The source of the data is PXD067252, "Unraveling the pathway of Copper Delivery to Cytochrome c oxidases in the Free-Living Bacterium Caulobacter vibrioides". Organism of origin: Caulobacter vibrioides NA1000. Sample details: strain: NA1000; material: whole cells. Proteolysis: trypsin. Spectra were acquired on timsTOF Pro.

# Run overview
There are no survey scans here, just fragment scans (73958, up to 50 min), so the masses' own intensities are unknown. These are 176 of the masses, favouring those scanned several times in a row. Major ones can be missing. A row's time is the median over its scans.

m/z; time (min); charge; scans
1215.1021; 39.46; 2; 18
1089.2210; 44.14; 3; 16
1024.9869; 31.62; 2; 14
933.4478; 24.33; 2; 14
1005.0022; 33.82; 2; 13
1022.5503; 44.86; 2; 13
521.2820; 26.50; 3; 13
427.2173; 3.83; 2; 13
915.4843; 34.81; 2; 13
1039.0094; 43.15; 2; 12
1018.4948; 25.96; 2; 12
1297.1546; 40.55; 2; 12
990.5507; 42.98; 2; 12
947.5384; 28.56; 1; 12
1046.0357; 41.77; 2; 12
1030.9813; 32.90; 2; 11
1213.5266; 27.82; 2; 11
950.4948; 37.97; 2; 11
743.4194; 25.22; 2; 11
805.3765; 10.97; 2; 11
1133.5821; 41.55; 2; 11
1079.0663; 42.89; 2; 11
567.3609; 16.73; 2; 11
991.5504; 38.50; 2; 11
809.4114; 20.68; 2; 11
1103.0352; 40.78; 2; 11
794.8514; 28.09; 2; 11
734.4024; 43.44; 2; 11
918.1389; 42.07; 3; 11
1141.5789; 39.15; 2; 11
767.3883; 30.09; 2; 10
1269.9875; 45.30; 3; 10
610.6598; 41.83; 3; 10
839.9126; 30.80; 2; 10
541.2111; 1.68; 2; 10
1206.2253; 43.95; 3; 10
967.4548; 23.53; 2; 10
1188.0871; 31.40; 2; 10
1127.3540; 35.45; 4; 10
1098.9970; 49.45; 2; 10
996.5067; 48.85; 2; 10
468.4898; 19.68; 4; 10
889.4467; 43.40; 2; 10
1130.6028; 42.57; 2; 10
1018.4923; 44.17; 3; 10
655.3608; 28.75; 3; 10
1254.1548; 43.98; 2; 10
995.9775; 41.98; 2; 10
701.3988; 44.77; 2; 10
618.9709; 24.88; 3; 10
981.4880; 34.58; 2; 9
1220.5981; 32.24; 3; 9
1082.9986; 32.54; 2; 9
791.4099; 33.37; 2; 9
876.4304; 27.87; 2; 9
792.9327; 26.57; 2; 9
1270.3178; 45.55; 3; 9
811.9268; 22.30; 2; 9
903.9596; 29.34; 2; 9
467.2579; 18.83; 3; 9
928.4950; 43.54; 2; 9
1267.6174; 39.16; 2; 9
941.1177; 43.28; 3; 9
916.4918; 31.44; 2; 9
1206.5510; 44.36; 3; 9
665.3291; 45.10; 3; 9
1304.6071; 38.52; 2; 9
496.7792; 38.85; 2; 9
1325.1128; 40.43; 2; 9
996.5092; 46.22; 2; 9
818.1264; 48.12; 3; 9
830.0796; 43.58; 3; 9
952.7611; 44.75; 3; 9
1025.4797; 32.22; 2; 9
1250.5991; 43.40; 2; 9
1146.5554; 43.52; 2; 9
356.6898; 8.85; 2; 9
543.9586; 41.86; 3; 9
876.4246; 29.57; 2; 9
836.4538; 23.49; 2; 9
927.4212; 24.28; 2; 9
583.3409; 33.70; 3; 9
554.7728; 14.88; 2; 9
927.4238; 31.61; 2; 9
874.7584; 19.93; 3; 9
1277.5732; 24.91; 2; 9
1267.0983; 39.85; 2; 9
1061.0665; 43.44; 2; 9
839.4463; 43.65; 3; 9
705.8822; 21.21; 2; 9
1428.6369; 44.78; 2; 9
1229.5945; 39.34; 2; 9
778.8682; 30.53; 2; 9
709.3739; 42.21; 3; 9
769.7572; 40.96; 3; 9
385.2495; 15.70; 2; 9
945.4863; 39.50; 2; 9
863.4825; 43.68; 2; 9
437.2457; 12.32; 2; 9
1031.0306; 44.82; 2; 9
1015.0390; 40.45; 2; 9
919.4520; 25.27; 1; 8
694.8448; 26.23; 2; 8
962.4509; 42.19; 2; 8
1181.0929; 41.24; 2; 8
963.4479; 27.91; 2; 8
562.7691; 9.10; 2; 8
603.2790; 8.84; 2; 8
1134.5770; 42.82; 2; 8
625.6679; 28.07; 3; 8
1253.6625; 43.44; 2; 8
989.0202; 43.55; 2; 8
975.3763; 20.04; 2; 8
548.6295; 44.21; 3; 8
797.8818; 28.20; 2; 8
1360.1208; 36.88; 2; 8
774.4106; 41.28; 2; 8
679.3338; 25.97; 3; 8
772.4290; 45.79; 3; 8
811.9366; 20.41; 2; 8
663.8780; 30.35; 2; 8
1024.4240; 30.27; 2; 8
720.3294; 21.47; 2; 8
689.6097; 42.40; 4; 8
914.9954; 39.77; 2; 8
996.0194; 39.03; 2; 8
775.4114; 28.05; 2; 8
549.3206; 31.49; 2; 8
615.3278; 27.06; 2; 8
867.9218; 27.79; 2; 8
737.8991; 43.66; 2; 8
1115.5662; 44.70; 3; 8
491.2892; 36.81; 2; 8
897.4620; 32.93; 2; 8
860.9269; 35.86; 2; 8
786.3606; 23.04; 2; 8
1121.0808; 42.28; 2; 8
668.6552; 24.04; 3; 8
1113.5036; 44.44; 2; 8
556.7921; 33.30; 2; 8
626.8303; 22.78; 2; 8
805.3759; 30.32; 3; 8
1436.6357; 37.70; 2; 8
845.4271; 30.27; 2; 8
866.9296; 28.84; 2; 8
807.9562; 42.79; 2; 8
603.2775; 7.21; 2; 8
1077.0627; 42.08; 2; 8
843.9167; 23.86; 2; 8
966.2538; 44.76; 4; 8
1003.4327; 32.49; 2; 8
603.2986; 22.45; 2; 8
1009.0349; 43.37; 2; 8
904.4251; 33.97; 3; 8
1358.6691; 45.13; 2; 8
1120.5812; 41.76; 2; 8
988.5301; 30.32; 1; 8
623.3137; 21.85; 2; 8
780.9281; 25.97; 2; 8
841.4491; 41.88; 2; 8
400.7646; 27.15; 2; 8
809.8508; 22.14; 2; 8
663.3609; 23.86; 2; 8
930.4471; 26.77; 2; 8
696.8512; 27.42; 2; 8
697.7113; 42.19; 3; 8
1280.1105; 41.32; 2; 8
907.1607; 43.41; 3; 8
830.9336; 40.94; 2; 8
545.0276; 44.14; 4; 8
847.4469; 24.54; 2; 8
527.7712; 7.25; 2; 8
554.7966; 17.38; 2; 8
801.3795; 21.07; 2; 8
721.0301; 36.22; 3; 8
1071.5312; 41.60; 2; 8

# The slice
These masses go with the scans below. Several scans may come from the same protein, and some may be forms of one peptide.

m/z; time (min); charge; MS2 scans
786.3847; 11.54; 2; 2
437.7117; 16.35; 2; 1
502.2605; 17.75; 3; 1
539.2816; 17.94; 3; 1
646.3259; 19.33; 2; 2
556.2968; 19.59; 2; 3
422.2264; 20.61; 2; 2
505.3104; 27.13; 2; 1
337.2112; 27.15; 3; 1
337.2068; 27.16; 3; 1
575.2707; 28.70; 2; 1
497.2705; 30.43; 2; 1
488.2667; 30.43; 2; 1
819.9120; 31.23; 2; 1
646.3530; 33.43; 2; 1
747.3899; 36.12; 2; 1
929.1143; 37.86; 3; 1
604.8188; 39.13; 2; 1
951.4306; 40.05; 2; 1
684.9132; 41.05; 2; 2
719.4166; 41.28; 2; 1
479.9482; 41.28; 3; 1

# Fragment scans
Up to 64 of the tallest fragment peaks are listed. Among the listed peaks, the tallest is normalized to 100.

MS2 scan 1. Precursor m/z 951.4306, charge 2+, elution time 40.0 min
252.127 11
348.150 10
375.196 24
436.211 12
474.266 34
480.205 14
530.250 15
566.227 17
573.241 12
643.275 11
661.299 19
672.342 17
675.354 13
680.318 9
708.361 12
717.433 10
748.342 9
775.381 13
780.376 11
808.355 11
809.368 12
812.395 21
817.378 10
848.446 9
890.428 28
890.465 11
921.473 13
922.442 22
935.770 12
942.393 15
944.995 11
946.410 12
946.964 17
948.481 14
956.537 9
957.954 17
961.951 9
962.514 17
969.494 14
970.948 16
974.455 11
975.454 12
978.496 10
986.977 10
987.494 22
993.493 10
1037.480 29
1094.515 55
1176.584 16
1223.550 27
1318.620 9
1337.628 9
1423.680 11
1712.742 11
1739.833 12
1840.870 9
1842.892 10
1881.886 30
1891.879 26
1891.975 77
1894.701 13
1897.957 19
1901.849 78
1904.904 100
Assigned peaks:
- 375.20: y3
- 474.27: y4
- 890.43: y8
- 1037.48: y9
- 1094.52: y10
- 1223.55: y11
- 1423.68: y13
- 812.40: y15(2+)
- 566.23: b5
- 808.36: b7
- 1318.62: y12-H2O
- 661.30: b6-H2O
- 1901.85: p
Best candidate: MFEASLEGFSEEAVAER, probability 0.99
From: a variant or close relative of Oligoendopeptidase F (B7Z12_08265, A0A258D7Q3)

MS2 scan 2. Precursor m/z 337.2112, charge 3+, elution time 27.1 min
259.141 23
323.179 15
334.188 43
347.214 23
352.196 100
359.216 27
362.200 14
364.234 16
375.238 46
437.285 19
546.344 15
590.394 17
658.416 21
Assigned peaks:
- 375.24: y3
- 658.42: y6
- 352.20: b3
- 259.14: y2-NH3
- 334.19: b3-H2O
- 364.23: int. IHI
Best candidate: TIHIAVVTR, probability 0.85
From: ABC-type transporter, permease component (CCNA_02172, A0A0H3C964)

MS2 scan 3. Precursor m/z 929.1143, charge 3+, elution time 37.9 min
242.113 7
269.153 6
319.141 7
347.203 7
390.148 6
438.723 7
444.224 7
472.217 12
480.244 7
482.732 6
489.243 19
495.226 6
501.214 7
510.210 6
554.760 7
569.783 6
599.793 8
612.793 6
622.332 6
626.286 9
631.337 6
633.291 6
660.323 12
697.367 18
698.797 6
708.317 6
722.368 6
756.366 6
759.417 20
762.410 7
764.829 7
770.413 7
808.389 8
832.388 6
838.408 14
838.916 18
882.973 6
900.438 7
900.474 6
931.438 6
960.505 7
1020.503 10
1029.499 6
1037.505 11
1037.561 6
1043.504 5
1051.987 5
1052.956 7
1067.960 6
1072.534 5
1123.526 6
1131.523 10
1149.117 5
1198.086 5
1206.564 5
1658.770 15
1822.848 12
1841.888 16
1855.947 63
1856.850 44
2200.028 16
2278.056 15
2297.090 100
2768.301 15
Assigned peaks:
- 759.42: y7
- 1037.51: y9
- 569.78: y10(2+)
- 808.39: y15(2+)
- 2200.03: y22
- 2297.09: y23
- 489.24: b5
- 1822.85: y18-H2O
- 472.22: b5-NH3
- 626.29: b7-NH3
- 242.11: int. PGS
- 319.14: int. GFN
Best candidate: AVGFNPGSTNGPAAGTTFTYDSAGHFLK, probability 0.60
From: TonB-dependent receptor (CCNA_00827, A0A0H3C7W6), if the peptide is right

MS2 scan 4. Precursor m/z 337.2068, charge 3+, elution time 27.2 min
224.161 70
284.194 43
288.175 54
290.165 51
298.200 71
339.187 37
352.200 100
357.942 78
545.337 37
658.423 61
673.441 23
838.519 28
Assigned peaks:
- 545.34: y5
- 658.42: y6
- 352.20: b3
- 284.19: int. IAV
Best candidate: TIHIAVVTR, probability 0.85
From: ABC-type transporter, permease component (CCNA_02172, A0A0H3C964)

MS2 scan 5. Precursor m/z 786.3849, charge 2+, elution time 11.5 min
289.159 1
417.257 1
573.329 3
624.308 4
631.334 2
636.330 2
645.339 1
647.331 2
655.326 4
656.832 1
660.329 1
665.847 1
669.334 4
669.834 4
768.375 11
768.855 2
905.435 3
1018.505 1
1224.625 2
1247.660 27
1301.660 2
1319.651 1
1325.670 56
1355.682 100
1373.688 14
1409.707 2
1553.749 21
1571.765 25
Assigned peaks: no ion series assigned
Best candidate: no peptide assigned

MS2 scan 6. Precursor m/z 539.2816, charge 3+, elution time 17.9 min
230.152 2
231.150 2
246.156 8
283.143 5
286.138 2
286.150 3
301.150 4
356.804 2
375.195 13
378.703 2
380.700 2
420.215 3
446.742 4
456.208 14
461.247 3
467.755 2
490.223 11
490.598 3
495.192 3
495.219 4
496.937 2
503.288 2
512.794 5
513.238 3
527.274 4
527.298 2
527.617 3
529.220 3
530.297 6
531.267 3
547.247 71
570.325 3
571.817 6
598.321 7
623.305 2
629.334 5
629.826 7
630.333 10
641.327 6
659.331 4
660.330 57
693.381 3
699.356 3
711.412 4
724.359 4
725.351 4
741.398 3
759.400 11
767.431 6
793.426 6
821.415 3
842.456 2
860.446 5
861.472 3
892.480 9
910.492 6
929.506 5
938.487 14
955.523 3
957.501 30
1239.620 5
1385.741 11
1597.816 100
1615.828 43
Assigned peaks: no ion series assigned
Best candidate: no reliable match

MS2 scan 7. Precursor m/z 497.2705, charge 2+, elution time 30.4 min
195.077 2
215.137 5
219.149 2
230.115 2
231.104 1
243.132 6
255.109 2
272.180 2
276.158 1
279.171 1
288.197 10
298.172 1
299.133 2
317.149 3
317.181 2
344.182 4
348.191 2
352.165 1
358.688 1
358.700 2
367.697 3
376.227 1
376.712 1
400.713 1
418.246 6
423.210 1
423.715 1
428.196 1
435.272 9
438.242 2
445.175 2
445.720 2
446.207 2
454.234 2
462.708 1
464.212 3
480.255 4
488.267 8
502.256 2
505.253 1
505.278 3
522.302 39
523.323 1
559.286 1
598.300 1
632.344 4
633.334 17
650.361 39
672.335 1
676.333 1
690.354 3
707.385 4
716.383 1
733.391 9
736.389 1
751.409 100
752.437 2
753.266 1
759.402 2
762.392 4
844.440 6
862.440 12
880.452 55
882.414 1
Assigned peaks:
- 435.27: y3
- 522.30: y4
- 650.36: y5
- 751.41: y6
- 880.45: y7
- 243.13: b2
- 344.18: b3
- 418.25: y3-NH3
- 505.28: y4-NH3
- 633.33: y5-NH3
- 367.70: y6-NH3(2+)
- 862.44: y7-H2O
- 215.14: a2
- 488.27: p-H2O(2+)
- 230.12: int. TQ
- 348.19: int. SFL
- 464.21: int. TQSF
Best candidate: LETQSFLR, probability 0.99
From: Carboxypeptidase S1 (CCNA_03531, A0A0H3CDB9)

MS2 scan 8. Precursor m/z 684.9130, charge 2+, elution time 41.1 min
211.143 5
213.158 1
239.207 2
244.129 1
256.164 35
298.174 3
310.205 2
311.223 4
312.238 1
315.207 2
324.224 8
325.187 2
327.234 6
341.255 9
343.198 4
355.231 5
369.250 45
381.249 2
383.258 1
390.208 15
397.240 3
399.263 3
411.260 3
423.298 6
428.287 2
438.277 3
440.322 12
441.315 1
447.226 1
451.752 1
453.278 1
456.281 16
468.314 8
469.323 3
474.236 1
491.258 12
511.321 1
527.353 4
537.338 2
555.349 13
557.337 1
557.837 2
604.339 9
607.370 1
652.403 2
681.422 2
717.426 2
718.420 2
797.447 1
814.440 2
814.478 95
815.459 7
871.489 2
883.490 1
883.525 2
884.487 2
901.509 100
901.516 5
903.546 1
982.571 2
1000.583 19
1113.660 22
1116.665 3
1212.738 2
Assigned peaks:
- 390.21: y4
- 491.26: y5
- 604.34: y6
- 717.43: y7
- 814.48: y8
- 901.51: y9
- 1000.58: y10
- 1113.66: y11
- 557.34: y11(2+)
- 1212.74: y12
- 256.16: b3
- 369.25: b4
- 468.31: b5
- 555.35: b6
- 652.40: b7
- 474.24: y5-NH3
- 797.45: y8-NH3
- 883.49: y9-H2O
- 884.49: y9-NH3
- 982.57: y10-H2O
- 537.34: b6-H2O
- 341.26: a4
- 440.32: a5
- 527.35: a6
- 211.14: int. PL
- 213.16: int. VL
- 298.17: int. SPL
- 399.26: int. VLVS
- 411.26: int. SPLL
Best candidate: GVVLVSPLLTSAGR, probability 0.99
From: Carboxypeptidase S1 (CCNA_03531, A0A0H3CDB9)

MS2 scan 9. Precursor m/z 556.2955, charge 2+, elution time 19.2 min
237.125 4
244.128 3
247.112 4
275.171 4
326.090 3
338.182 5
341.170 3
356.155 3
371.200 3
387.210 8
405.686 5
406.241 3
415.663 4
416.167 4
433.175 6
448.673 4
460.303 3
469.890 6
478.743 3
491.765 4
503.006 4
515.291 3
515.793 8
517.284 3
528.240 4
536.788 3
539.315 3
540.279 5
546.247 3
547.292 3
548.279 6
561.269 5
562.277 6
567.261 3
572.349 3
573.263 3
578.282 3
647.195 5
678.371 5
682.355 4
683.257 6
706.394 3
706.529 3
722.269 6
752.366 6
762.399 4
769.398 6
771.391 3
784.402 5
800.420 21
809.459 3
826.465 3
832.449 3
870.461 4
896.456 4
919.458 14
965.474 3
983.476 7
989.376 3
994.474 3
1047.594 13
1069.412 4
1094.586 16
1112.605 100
Assigned peaks:
- 275.17: y3
- 983.48: y9
- 244.13: b2
- 561.27: b5
- 965.47: b9
- 752.37: y7-NH3
- 547.29: p-H2O(2+)
Best candidate: KDVM(ox)ALYGAK, probability 0.90
From: Carboxypeptidase S1 (CCNA_03531, A0A0H3CDB9)

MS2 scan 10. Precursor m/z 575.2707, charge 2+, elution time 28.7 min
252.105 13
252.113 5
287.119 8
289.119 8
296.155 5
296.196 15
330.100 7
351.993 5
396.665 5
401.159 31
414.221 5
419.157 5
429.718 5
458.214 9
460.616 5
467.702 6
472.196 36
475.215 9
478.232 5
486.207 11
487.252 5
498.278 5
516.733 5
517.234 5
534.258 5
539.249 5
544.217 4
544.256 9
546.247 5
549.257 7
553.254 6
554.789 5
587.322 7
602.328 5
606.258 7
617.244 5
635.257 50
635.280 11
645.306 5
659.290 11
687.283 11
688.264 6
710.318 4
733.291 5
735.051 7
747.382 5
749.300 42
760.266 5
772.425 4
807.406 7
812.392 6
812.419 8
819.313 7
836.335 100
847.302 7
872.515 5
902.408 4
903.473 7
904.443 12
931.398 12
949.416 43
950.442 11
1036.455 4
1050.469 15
Assigned peaks:
- 287.12: y2
- 401.16: y4
- 472.20: y5
- 635.26: y6
- 749.30: y7
- 836.34: y8
- 949.42: y9
- 475.22: y9(2+)
- 1050.47: y10
- 819.31: y8-NH3
- 931.40: y9-H2O
- 516.73: y10-H2O(2+)
- 296.20: b3-H2O
- 478.23: int. LSNY
- 517.23: y10-H2O(2+) iso1
Best candidate: VTLSNYAGGHM, probability 0.99
From: Carboxypeptidase S1 (CCNA_03531, A0A0H3CDB9)

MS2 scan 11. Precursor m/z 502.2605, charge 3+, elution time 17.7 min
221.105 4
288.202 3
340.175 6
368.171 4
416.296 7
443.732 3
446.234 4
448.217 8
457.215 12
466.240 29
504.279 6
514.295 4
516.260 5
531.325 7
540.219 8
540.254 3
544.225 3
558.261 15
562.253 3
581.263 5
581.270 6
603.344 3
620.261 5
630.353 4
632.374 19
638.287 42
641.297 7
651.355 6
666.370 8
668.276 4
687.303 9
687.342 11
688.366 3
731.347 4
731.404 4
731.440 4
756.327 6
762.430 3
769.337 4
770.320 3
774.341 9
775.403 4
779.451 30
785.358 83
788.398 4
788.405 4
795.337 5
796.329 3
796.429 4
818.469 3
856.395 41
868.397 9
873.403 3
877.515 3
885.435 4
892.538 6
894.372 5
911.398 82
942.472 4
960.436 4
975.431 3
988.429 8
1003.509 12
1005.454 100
Assigned peaks:
- 416.30: y3
- 531.33: y4
- 632.37: y5
- 731.44: y6
- 818.47: y7
- 457.22: b5
- 558.26: b6
- 687.30: b7
- 774.34: b8
- 873.40: b9
- 514.30: y4-NH3
- 540.25: b6-H2O
- 756.33: b8-H2O
Best candidate: GRGADTESVTDLRK, probability 0.99
From: Carboxypeptidase S1 (CCNA_03531, A0A0H3CDB9)

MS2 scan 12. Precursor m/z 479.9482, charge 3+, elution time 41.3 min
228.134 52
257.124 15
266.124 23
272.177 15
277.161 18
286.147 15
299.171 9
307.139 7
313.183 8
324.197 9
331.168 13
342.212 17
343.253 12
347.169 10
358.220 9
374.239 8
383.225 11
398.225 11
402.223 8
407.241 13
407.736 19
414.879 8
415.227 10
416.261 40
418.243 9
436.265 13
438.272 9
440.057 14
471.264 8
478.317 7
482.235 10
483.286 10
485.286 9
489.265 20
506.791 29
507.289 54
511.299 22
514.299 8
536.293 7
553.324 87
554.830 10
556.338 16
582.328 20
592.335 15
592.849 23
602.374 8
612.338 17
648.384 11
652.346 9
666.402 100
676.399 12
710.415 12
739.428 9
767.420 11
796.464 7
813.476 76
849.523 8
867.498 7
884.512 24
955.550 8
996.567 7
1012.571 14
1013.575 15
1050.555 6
Assigned peaks:
- 416.26: y4
- 553.32: y5
- 277.16: y5(2+)
- 666.40: y6
- 813.48: y7
- 407.24: y7(2+)
- 884.51: y8
- 955.55: y9
- 1012.57: y10
- 506.79: y10(2+)
- 648.38: y13(2+)
- 313.18: b4
- 483.29: b6
- 286.15: y3-NH3
- 536.29: y5-NH3
- 867.50: b10-H2O
- 228.13: int. GLG
- 299.17: int. GLGA
- 347.17: int. GAAF
- 1013.58: y10 iso1
Best candidate: AAIGLGAAFLHLGAR, probability 0.99
From: a variant or close relative of Oligoendopeptidase F (B7Z12_08265, A0A258D7Q3)

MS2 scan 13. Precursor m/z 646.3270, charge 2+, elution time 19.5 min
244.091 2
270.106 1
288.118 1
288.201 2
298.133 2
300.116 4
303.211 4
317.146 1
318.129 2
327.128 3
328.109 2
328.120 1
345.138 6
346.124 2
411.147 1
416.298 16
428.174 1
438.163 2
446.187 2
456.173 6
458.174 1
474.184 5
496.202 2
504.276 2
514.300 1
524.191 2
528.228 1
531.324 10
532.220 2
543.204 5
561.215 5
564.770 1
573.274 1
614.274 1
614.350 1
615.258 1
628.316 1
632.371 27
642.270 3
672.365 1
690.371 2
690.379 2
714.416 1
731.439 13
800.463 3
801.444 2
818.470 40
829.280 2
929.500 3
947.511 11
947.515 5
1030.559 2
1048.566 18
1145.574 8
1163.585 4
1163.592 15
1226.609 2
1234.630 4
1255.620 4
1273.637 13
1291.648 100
Against scan 11, the neutral mass is about 213.12 Da lighter. Recurring here: scan 11's y3, y4, y5, y6 and y7. Moved by the same mass: that scan's b5 to 244.09 (b3 here), b6 to 345.14 (b4 here), b7 to 474.18 (b5 here), b8 to 561.22 (b6 here).
Assigned peaks:
- 303.21: y2
- 416.30: y3
- 531.32: y4
- 632.37: y5
- 731.44: y6
- 818.47: y7
- 947.52: y8
- 1048.57: y9
- 1163.59: y10
- 1234.63: y11
- 244.09: b3
- 345.14: b4
- 474.18: b5
- 561.22: b6
- 573.27: b11(2+)
- 514.30: y4-NH3
- 714.42: y6-NH3
- 800.46: y7-H2O
- 801.44: y7-NH3
- 929.50: y8-H2O
- 1030.56: y9-H2O
- 1145.57: y10-H2O
- 327.13: b4-H2O
- 456.17: b5-H2O
- 543.20: b6-H2O
- 642.27: b7-H2O
- 564.77: b11-NH3(2+)
- 317.15: a4
- 446.19: a5
- 1291.65: p
- 270.11: int. ADT-H2O
- 288.12: int. ADT
- 300.12: int. TES-H2O
- 318.13: int. TES
- 346.12: int. DTE
Best candidate: GADTESVTDLRK, probability 0.99
From: Carboxypeptidase S1 (CCNA_03531, A0A0H3CDB9)

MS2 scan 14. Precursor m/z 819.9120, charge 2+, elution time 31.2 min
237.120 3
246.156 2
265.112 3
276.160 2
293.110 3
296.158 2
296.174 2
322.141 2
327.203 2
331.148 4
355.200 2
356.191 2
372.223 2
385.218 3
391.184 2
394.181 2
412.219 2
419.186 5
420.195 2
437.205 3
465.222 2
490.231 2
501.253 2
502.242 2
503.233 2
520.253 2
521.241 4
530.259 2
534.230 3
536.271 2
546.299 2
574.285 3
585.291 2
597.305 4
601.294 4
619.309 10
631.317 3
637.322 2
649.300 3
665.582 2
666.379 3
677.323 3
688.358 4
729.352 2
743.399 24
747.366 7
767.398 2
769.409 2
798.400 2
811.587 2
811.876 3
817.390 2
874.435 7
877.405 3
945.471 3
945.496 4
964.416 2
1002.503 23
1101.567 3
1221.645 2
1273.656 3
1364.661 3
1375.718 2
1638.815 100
Assigned peaks:
- 276.16: y2
- 391.18: y3
- 743.40: y6
- 874.44: y7
- 945.47: y8
- 1002.50: y9
- 1101.57: y10
- 1273.66: y12
- 437.21: b4
- 637.32: b6
- 530.26: y4-NH3
- 419.19: b4-H2O
- 619.31: b6-H2O
- 747.37: b8-H2O
- 237.12: a2
- 1638.82: p
Best candidate: TYTATVGAMPVRDEK, probability 0.99
From: Carboxypeptidase S1 (CCNA_03531, A0A0H3CDB9)

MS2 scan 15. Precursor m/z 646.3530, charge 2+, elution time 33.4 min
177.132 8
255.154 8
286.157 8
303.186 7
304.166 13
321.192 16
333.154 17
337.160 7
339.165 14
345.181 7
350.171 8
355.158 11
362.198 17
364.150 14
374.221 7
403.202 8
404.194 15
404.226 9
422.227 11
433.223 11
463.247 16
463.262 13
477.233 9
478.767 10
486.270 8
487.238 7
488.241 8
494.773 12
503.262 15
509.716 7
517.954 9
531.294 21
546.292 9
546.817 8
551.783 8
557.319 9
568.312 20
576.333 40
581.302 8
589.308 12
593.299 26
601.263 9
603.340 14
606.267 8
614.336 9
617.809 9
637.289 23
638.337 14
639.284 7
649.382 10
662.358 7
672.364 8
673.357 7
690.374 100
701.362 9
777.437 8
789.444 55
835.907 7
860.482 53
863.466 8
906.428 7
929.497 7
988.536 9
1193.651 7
Assigned peaks:
- 362.20: y3
- 463.25: y4
- 576.33: y5
- 690.37: y6
- 789.44: y7
- 860.48: y8
- 988.54: y9
- 494.77: y9(2+)
- 568.31: y10(2+)
- 304.17: b3
- 503.26: b5
- 345.18: y3-NH3
- 672.36: y6-H2O
- 673.36: y6-NH3
- 422.23: y8-NH3(2+)
- 286.16: b3-H2O
- 333.15: int. GFQ
- 404.19: int. GFQA
Best candidate: VGFQAVNLTNTK, probability 0.99
From: TonB-dependent receptor (CCNA_00827, A0A0H3C7W6)

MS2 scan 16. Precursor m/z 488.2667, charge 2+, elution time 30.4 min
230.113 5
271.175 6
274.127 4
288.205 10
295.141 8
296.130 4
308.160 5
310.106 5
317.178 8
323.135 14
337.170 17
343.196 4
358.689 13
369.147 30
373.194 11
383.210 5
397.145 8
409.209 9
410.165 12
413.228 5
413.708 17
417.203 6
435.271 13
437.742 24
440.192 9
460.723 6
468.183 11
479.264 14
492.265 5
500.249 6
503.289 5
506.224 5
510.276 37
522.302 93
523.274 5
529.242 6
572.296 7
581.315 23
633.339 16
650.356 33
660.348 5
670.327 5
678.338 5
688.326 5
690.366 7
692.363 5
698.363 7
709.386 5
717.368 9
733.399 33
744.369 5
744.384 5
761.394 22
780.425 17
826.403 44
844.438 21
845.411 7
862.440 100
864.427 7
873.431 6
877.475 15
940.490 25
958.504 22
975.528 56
Compared with scan 7, this peptide measures about 18.01 Da lighter. Shared peaks include scan 7's y3, y4 and y5. Moved by the same mass: that scan's y6 to 733.40, y7 to 862.44.
Assigned peaks:
- 288.21: y2
- 435.27: y3
- 522.30: y4
- 650.36: y5
- 733.40: y6
- 862.44: y7
- 688.33: b6
- 271.18: y2-NH3
- 633.34: y5-NH3
- 358.69: y6-NH3(2+)
- 844.44: y7-H2O
- 845.41: y7-NH3
- 308.16: b3-H2O
- 479.26: p-H2O(2+)
- 975.53: p
Best candidate: LET(-h2o)QSFLR, probability 0.85
From: Carboxypeptidase S1 (CCNA_03531, A0A0H3CDB9)

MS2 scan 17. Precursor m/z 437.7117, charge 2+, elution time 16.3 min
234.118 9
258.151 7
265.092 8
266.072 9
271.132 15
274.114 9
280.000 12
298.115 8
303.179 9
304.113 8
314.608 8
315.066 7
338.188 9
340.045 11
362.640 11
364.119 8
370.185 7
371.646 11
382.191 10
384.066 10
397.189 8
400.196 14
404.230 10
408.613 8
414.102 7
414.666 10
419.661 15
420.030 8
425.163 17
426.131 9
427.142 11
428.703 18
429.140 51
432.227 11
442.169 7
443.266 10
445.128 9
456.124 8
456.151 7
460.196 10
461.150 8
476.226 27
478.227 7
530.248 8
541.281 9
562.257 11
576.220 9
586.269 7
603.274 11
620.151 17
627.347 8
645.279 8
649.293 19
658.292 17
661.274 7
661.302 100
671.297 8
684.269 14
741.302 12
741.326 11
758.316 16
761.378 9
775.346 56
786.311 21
Assigned peaks:
- 476.23: y3
- 661.30: y5
- 775.35: y6
- 586.27: y4-H2O
- 758.32: y6-NH3
- 428.70: p-H2O(2+)
Best candidate: VNGQWDR, probability 0.35
From: Carboxypeptidase S1 (CCNA_03531, A0A0H3CDB9), if the peptide is right

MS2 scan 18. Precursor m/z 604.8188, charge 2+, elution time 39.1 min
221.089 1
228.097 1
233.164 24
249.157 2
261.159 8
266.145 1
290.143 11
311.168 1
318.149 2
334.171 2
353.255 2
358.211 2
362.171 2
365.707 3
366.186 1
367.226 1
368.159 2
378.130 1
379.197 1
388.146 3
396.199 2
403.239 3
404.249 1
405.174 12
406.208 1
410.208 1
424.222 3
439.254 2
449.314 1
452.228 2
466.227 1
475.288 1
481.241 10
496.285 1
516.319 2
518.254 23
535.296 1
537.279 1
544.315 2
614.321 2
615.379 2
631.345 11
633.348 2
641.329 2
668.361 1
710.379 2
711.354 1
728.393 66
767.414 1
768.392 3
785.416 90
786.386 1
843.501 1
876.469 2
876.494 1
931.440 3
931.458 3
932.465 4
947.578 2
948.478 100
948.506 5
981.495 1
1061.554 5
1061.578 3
Assigned peaks:
- 290.14: y2
- 405.17: y3
- 518.25: y4
- 631.35: y5
- 728.39: y6
- 785.42: y7
- 948.48: y8
- 1061.55: y9
- 261.16: b2
- 424.22: b3
- 481.24: b4
- 388.15: y3-NH3
- 614.32: y5-NH3
- 710.38: y6-H2O
- 711.35: y6-NH3
- 767.41: y7-H2O
- 768.39: y7-NH3
- 931.46: y8-NH3
- 466.23: y8-NH3(2+)
- 406.21: b3-H2O
- 233.16: a2
- 221.09: int. YG
- 439.25: int. PLLD
Best candidate: FIYGPLLDDR, probability 0.99
From: Oligoendopeptidase F (B7Z12_08265, A0A258D7Q3)

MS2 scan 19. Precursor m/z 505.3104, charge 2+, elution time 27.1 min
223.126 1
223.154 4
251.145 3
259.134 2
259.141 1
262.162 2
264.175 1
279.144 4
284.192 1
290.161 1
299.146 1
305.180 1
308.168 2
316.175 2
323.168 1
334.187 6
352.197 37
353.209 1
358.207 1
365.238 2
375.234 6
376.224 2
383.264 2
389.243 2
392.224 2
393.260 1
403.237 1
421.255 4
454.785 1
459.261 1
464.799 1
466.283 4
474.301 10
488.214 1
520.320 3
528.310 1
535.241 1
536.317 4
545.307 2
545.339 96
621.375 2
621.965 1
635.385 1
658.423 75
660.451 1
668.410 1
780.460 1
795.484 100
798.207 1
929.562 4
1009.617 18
The same neutral mass as scan 2, at another charge and at about the same time. Shared peaks include scan 2's b3, y3 and y6.
Assigned peaks:
- 375.23: y3
- 474.30: y4
- 545.34: y5
- 658.42: y6
- 795.48: y7
- 454.79: y8(2+)
- 352.20: b3
- 536.32: b5
- 635.39: b6
- 259.14: y2-NH3
- 358.21: y3-NH3
- 528.31: y5-NH3
- 389.24: y7-H2O(2+)
- 334.19: b3-H2O
- 1009.62: p
- 383.26: int. IAVV
- 421.26: int. HIAV
Best candidate: TIHIAVVTR, probability 0.99
From: ABC-type transporter, permease component (CCNA_02172, A0A0H3C964)

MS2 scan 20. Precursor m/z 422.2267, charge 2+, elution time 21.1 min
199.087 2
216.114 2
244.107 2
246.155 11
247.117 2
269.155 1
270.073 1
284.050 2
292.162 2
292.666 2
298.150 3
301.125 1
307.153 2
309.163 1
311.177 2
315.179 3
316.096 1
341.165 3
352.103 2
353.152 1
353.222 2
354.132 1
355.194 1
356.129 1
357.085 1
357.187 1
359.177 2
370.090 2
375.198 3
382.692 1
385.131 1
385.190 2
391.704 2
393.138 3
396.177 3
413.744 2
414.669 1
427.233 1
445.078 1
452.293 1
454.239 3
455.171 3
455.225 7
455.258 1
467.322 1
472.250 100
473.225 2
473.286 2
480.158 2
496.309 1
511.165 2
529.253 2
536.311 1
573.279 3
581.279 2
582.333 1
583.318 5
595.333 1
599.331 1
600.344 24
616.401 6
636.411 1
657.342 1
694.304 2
Assigned peaks:
- 246.16: y2
- 375.20: y3
- 472.25: y4
- 600.34: y5
- 244.11: b2
- 357.19: y3-H2O
- 454.24: y4-H2O
- 455.23: y4-NH3
- 582.33: y5-H2O
- 583.32: y5-NH3
- 292.16: y5-NH3(2+)
- 216.11: a2
- 315.18: int. WK
- 355.19: int. KPE
Best candidate: GWKPEAR, probability 0.95
From: Carboxypeptidase S1 (CCNA_03531, A0A0H3CDB9)

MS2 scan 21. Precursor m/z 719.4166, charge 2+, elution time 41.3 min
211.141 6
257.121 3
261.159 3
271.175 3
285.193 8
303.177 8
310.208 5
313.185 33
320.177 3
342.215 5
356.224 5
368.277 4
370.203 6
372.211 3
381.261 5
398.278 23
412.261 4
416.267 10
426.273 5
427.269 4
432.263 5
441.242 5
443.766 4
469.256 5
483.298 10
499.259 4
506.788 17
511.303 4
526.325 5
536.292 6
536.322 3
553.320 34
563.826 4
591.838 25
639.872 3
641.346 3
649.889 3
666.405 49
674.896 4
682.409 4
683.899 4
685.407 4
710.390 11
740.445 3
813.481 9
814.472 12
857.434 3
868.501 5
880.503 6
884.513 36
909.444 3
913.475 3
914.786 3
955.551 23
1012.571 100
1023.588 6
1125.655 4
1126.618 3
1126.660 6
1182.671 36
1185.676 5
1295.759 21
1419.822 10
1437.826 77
Same neutral mass as scan 12, at another charge and at about the same time. The peaks in common include scan 12's y4, y5, y6, y7, y8, y9, y10 and y10(2+).
Assigned peaks:
- 303.18: y3
- 416.27: y4
- 553.32: y5
- 666.41: y6
- 813.48: y7
- 884.51: y8
- 955.55: y9
- 1012.57: y10
- 506.79: y10(2+)
- 1125.66: y11
- 1182.67: y12
- 591.84: y12(2+)
- 1295.76: y13
- 683.90: y14(2+)
- 313.19: b4
- 426.27: b5
- 483.30: b6
- 536.29: y5-NH3
- 639.87: y13-NH3(2+)
- 536.32: b7-H2O
- 285.19: a4
- 398.28: a5
- 1437.83: p
- 261.16: int. FL
- 469.26: int. AFLH
- 511.30: int. FLHL
Best candidate: AAIGLGAAFLHLGAR, probability 0.99
From: a variant or close relative of Oligoendopeptidase F (B7Z12_08265, A0A258D7Q3)

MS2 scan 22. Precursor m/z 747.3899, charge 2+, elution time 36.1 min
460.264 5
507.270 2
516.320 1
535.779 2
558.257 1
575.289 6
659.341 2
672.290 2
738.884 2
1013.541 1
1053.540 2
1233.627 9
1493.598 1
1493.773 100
Compared with scan 18, the neutral mass is about 285.14 Da heavier. Moved by the same mass: scan 18's y2 to 575.29 (y4 here), y6 to 1013.54 (y8 here), y8 to 1233.63 (y10 here).
Assigned peaks:
- 460.26: y3
- 575.29: y4
- 1013.54: y8
- 507.27: y8(2+)
- 535.78: y9(2+)
- 1233.63: y10
- 558.26: y4-NH3
- 1053.54: y9-NH3
- 738.88: p-NH3(2+)
- 1493.77: p
Best candidate: FIYGPLLDDRER, probability 0.90
From: a variant or close relative of Oligoendopeptidase F (B7Z12_08265, A0A258D7Q3)

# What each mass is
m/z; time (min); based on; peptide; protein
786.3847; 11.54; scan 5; unlabelled; -
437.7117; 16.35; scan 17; VNGQWDR (only a guess); Carboxypeptidase S1 (A0A0H3CDB9), if the peptide is right
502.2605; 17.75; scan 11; GRGADTESVTDLRK; Carboxypeptidase S1 (A0A0H3CDB9)
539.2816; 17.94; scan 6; unlabelled; -
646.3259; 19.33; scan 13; GADTESVTDLRK; Carboxypeptidase S1 (A0A0H3CDB9)
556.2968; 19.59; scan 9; KDVM(ox)ALYGAK; Carboxypeptidase S1 (A0A0H3CDB9)
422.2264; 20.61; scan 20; GWKPEAR; Carboxypeptidase S1 (A0A0H3CDB9)
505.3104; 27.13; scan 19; TIHIAVVTR; ABC-type transporter, permease component (A0A0H3C964)
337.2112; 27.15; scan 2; TIHIAVVTR; ABC-type transporter, permease component (A0A0H3C964)
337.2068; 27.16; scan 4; TIHIAVVTR; ABC-type transporter, permease component (A0A0H3C964)
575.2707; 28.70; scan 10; VTLSNYAGGHM; Carboxypeptidase S1 (A0A0H3CDB9)
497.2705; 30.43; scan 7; LETQSFLR; Carboxypeptidase S1 (A0A0H3CDB9)
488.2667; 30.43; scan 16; LET(-h2o)QSFLR; Carboxypeptidase S1 (A0A0H3CDB9)
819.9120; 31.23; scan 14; TYTATVGAMPVRDEK; Carboxypeptidase S1 (A0A0H3CDB9)
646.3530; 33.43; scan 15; VGFQAVNLTNTK; TonB-dependent receptor (A0A0H3C7W6)
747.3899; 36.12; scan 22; FIYGPLLDDRER; a variant or close relative of Oligoendopeptidase F (A0A258D7Q3)
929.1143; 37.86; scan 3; AVGFNPGSTNGPAAGTTFTYDSAGHFLK (uncertain); TonB-dependent receptor (A0A0H3C7W6), if the peptide is right
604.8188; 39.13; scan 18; FIYGPLLDDR; Oligoendopeptidase F (A0A258D7Q3)
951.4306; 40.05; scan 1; MFEASLEGFSEEAVAER; a variant or close relative of Oligoendopeptidase F (A0A258D7Q3)
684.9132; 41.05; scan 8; GVVLVSPLLTSAGR; Carboxypeptidase S1 (A0A0H3CDB9)
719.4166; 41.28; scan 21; AAIGLGAAFLHLGAR; a variant or close relative of Oligoendopeptidase F (A0A258D7Q3)
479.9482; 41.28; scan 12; AAIGLGAAFLHLGAR; a variant or close relative of Oligoendopeptidase F (A0A258D7Q3)

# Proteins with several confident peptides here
- Scans 1, 12, 18, 21 and 22: 4 peptides of Oligoendopeptidase F (B7Z12_08265, A0A258D7Q3) or of its close relatives.
- Scans 7, 8, 9, 10, 11, 13, 14, 16 and 20: 8 peptides of Carboxypeptidase S1 (CCNA_03531, A0A0H3CDB9). These scans cover residues 68-82, 239-252, 334-341, 397-403, 418-431, 472-482 and 495-504 of its 504 residues. Scan 17 may belong here too.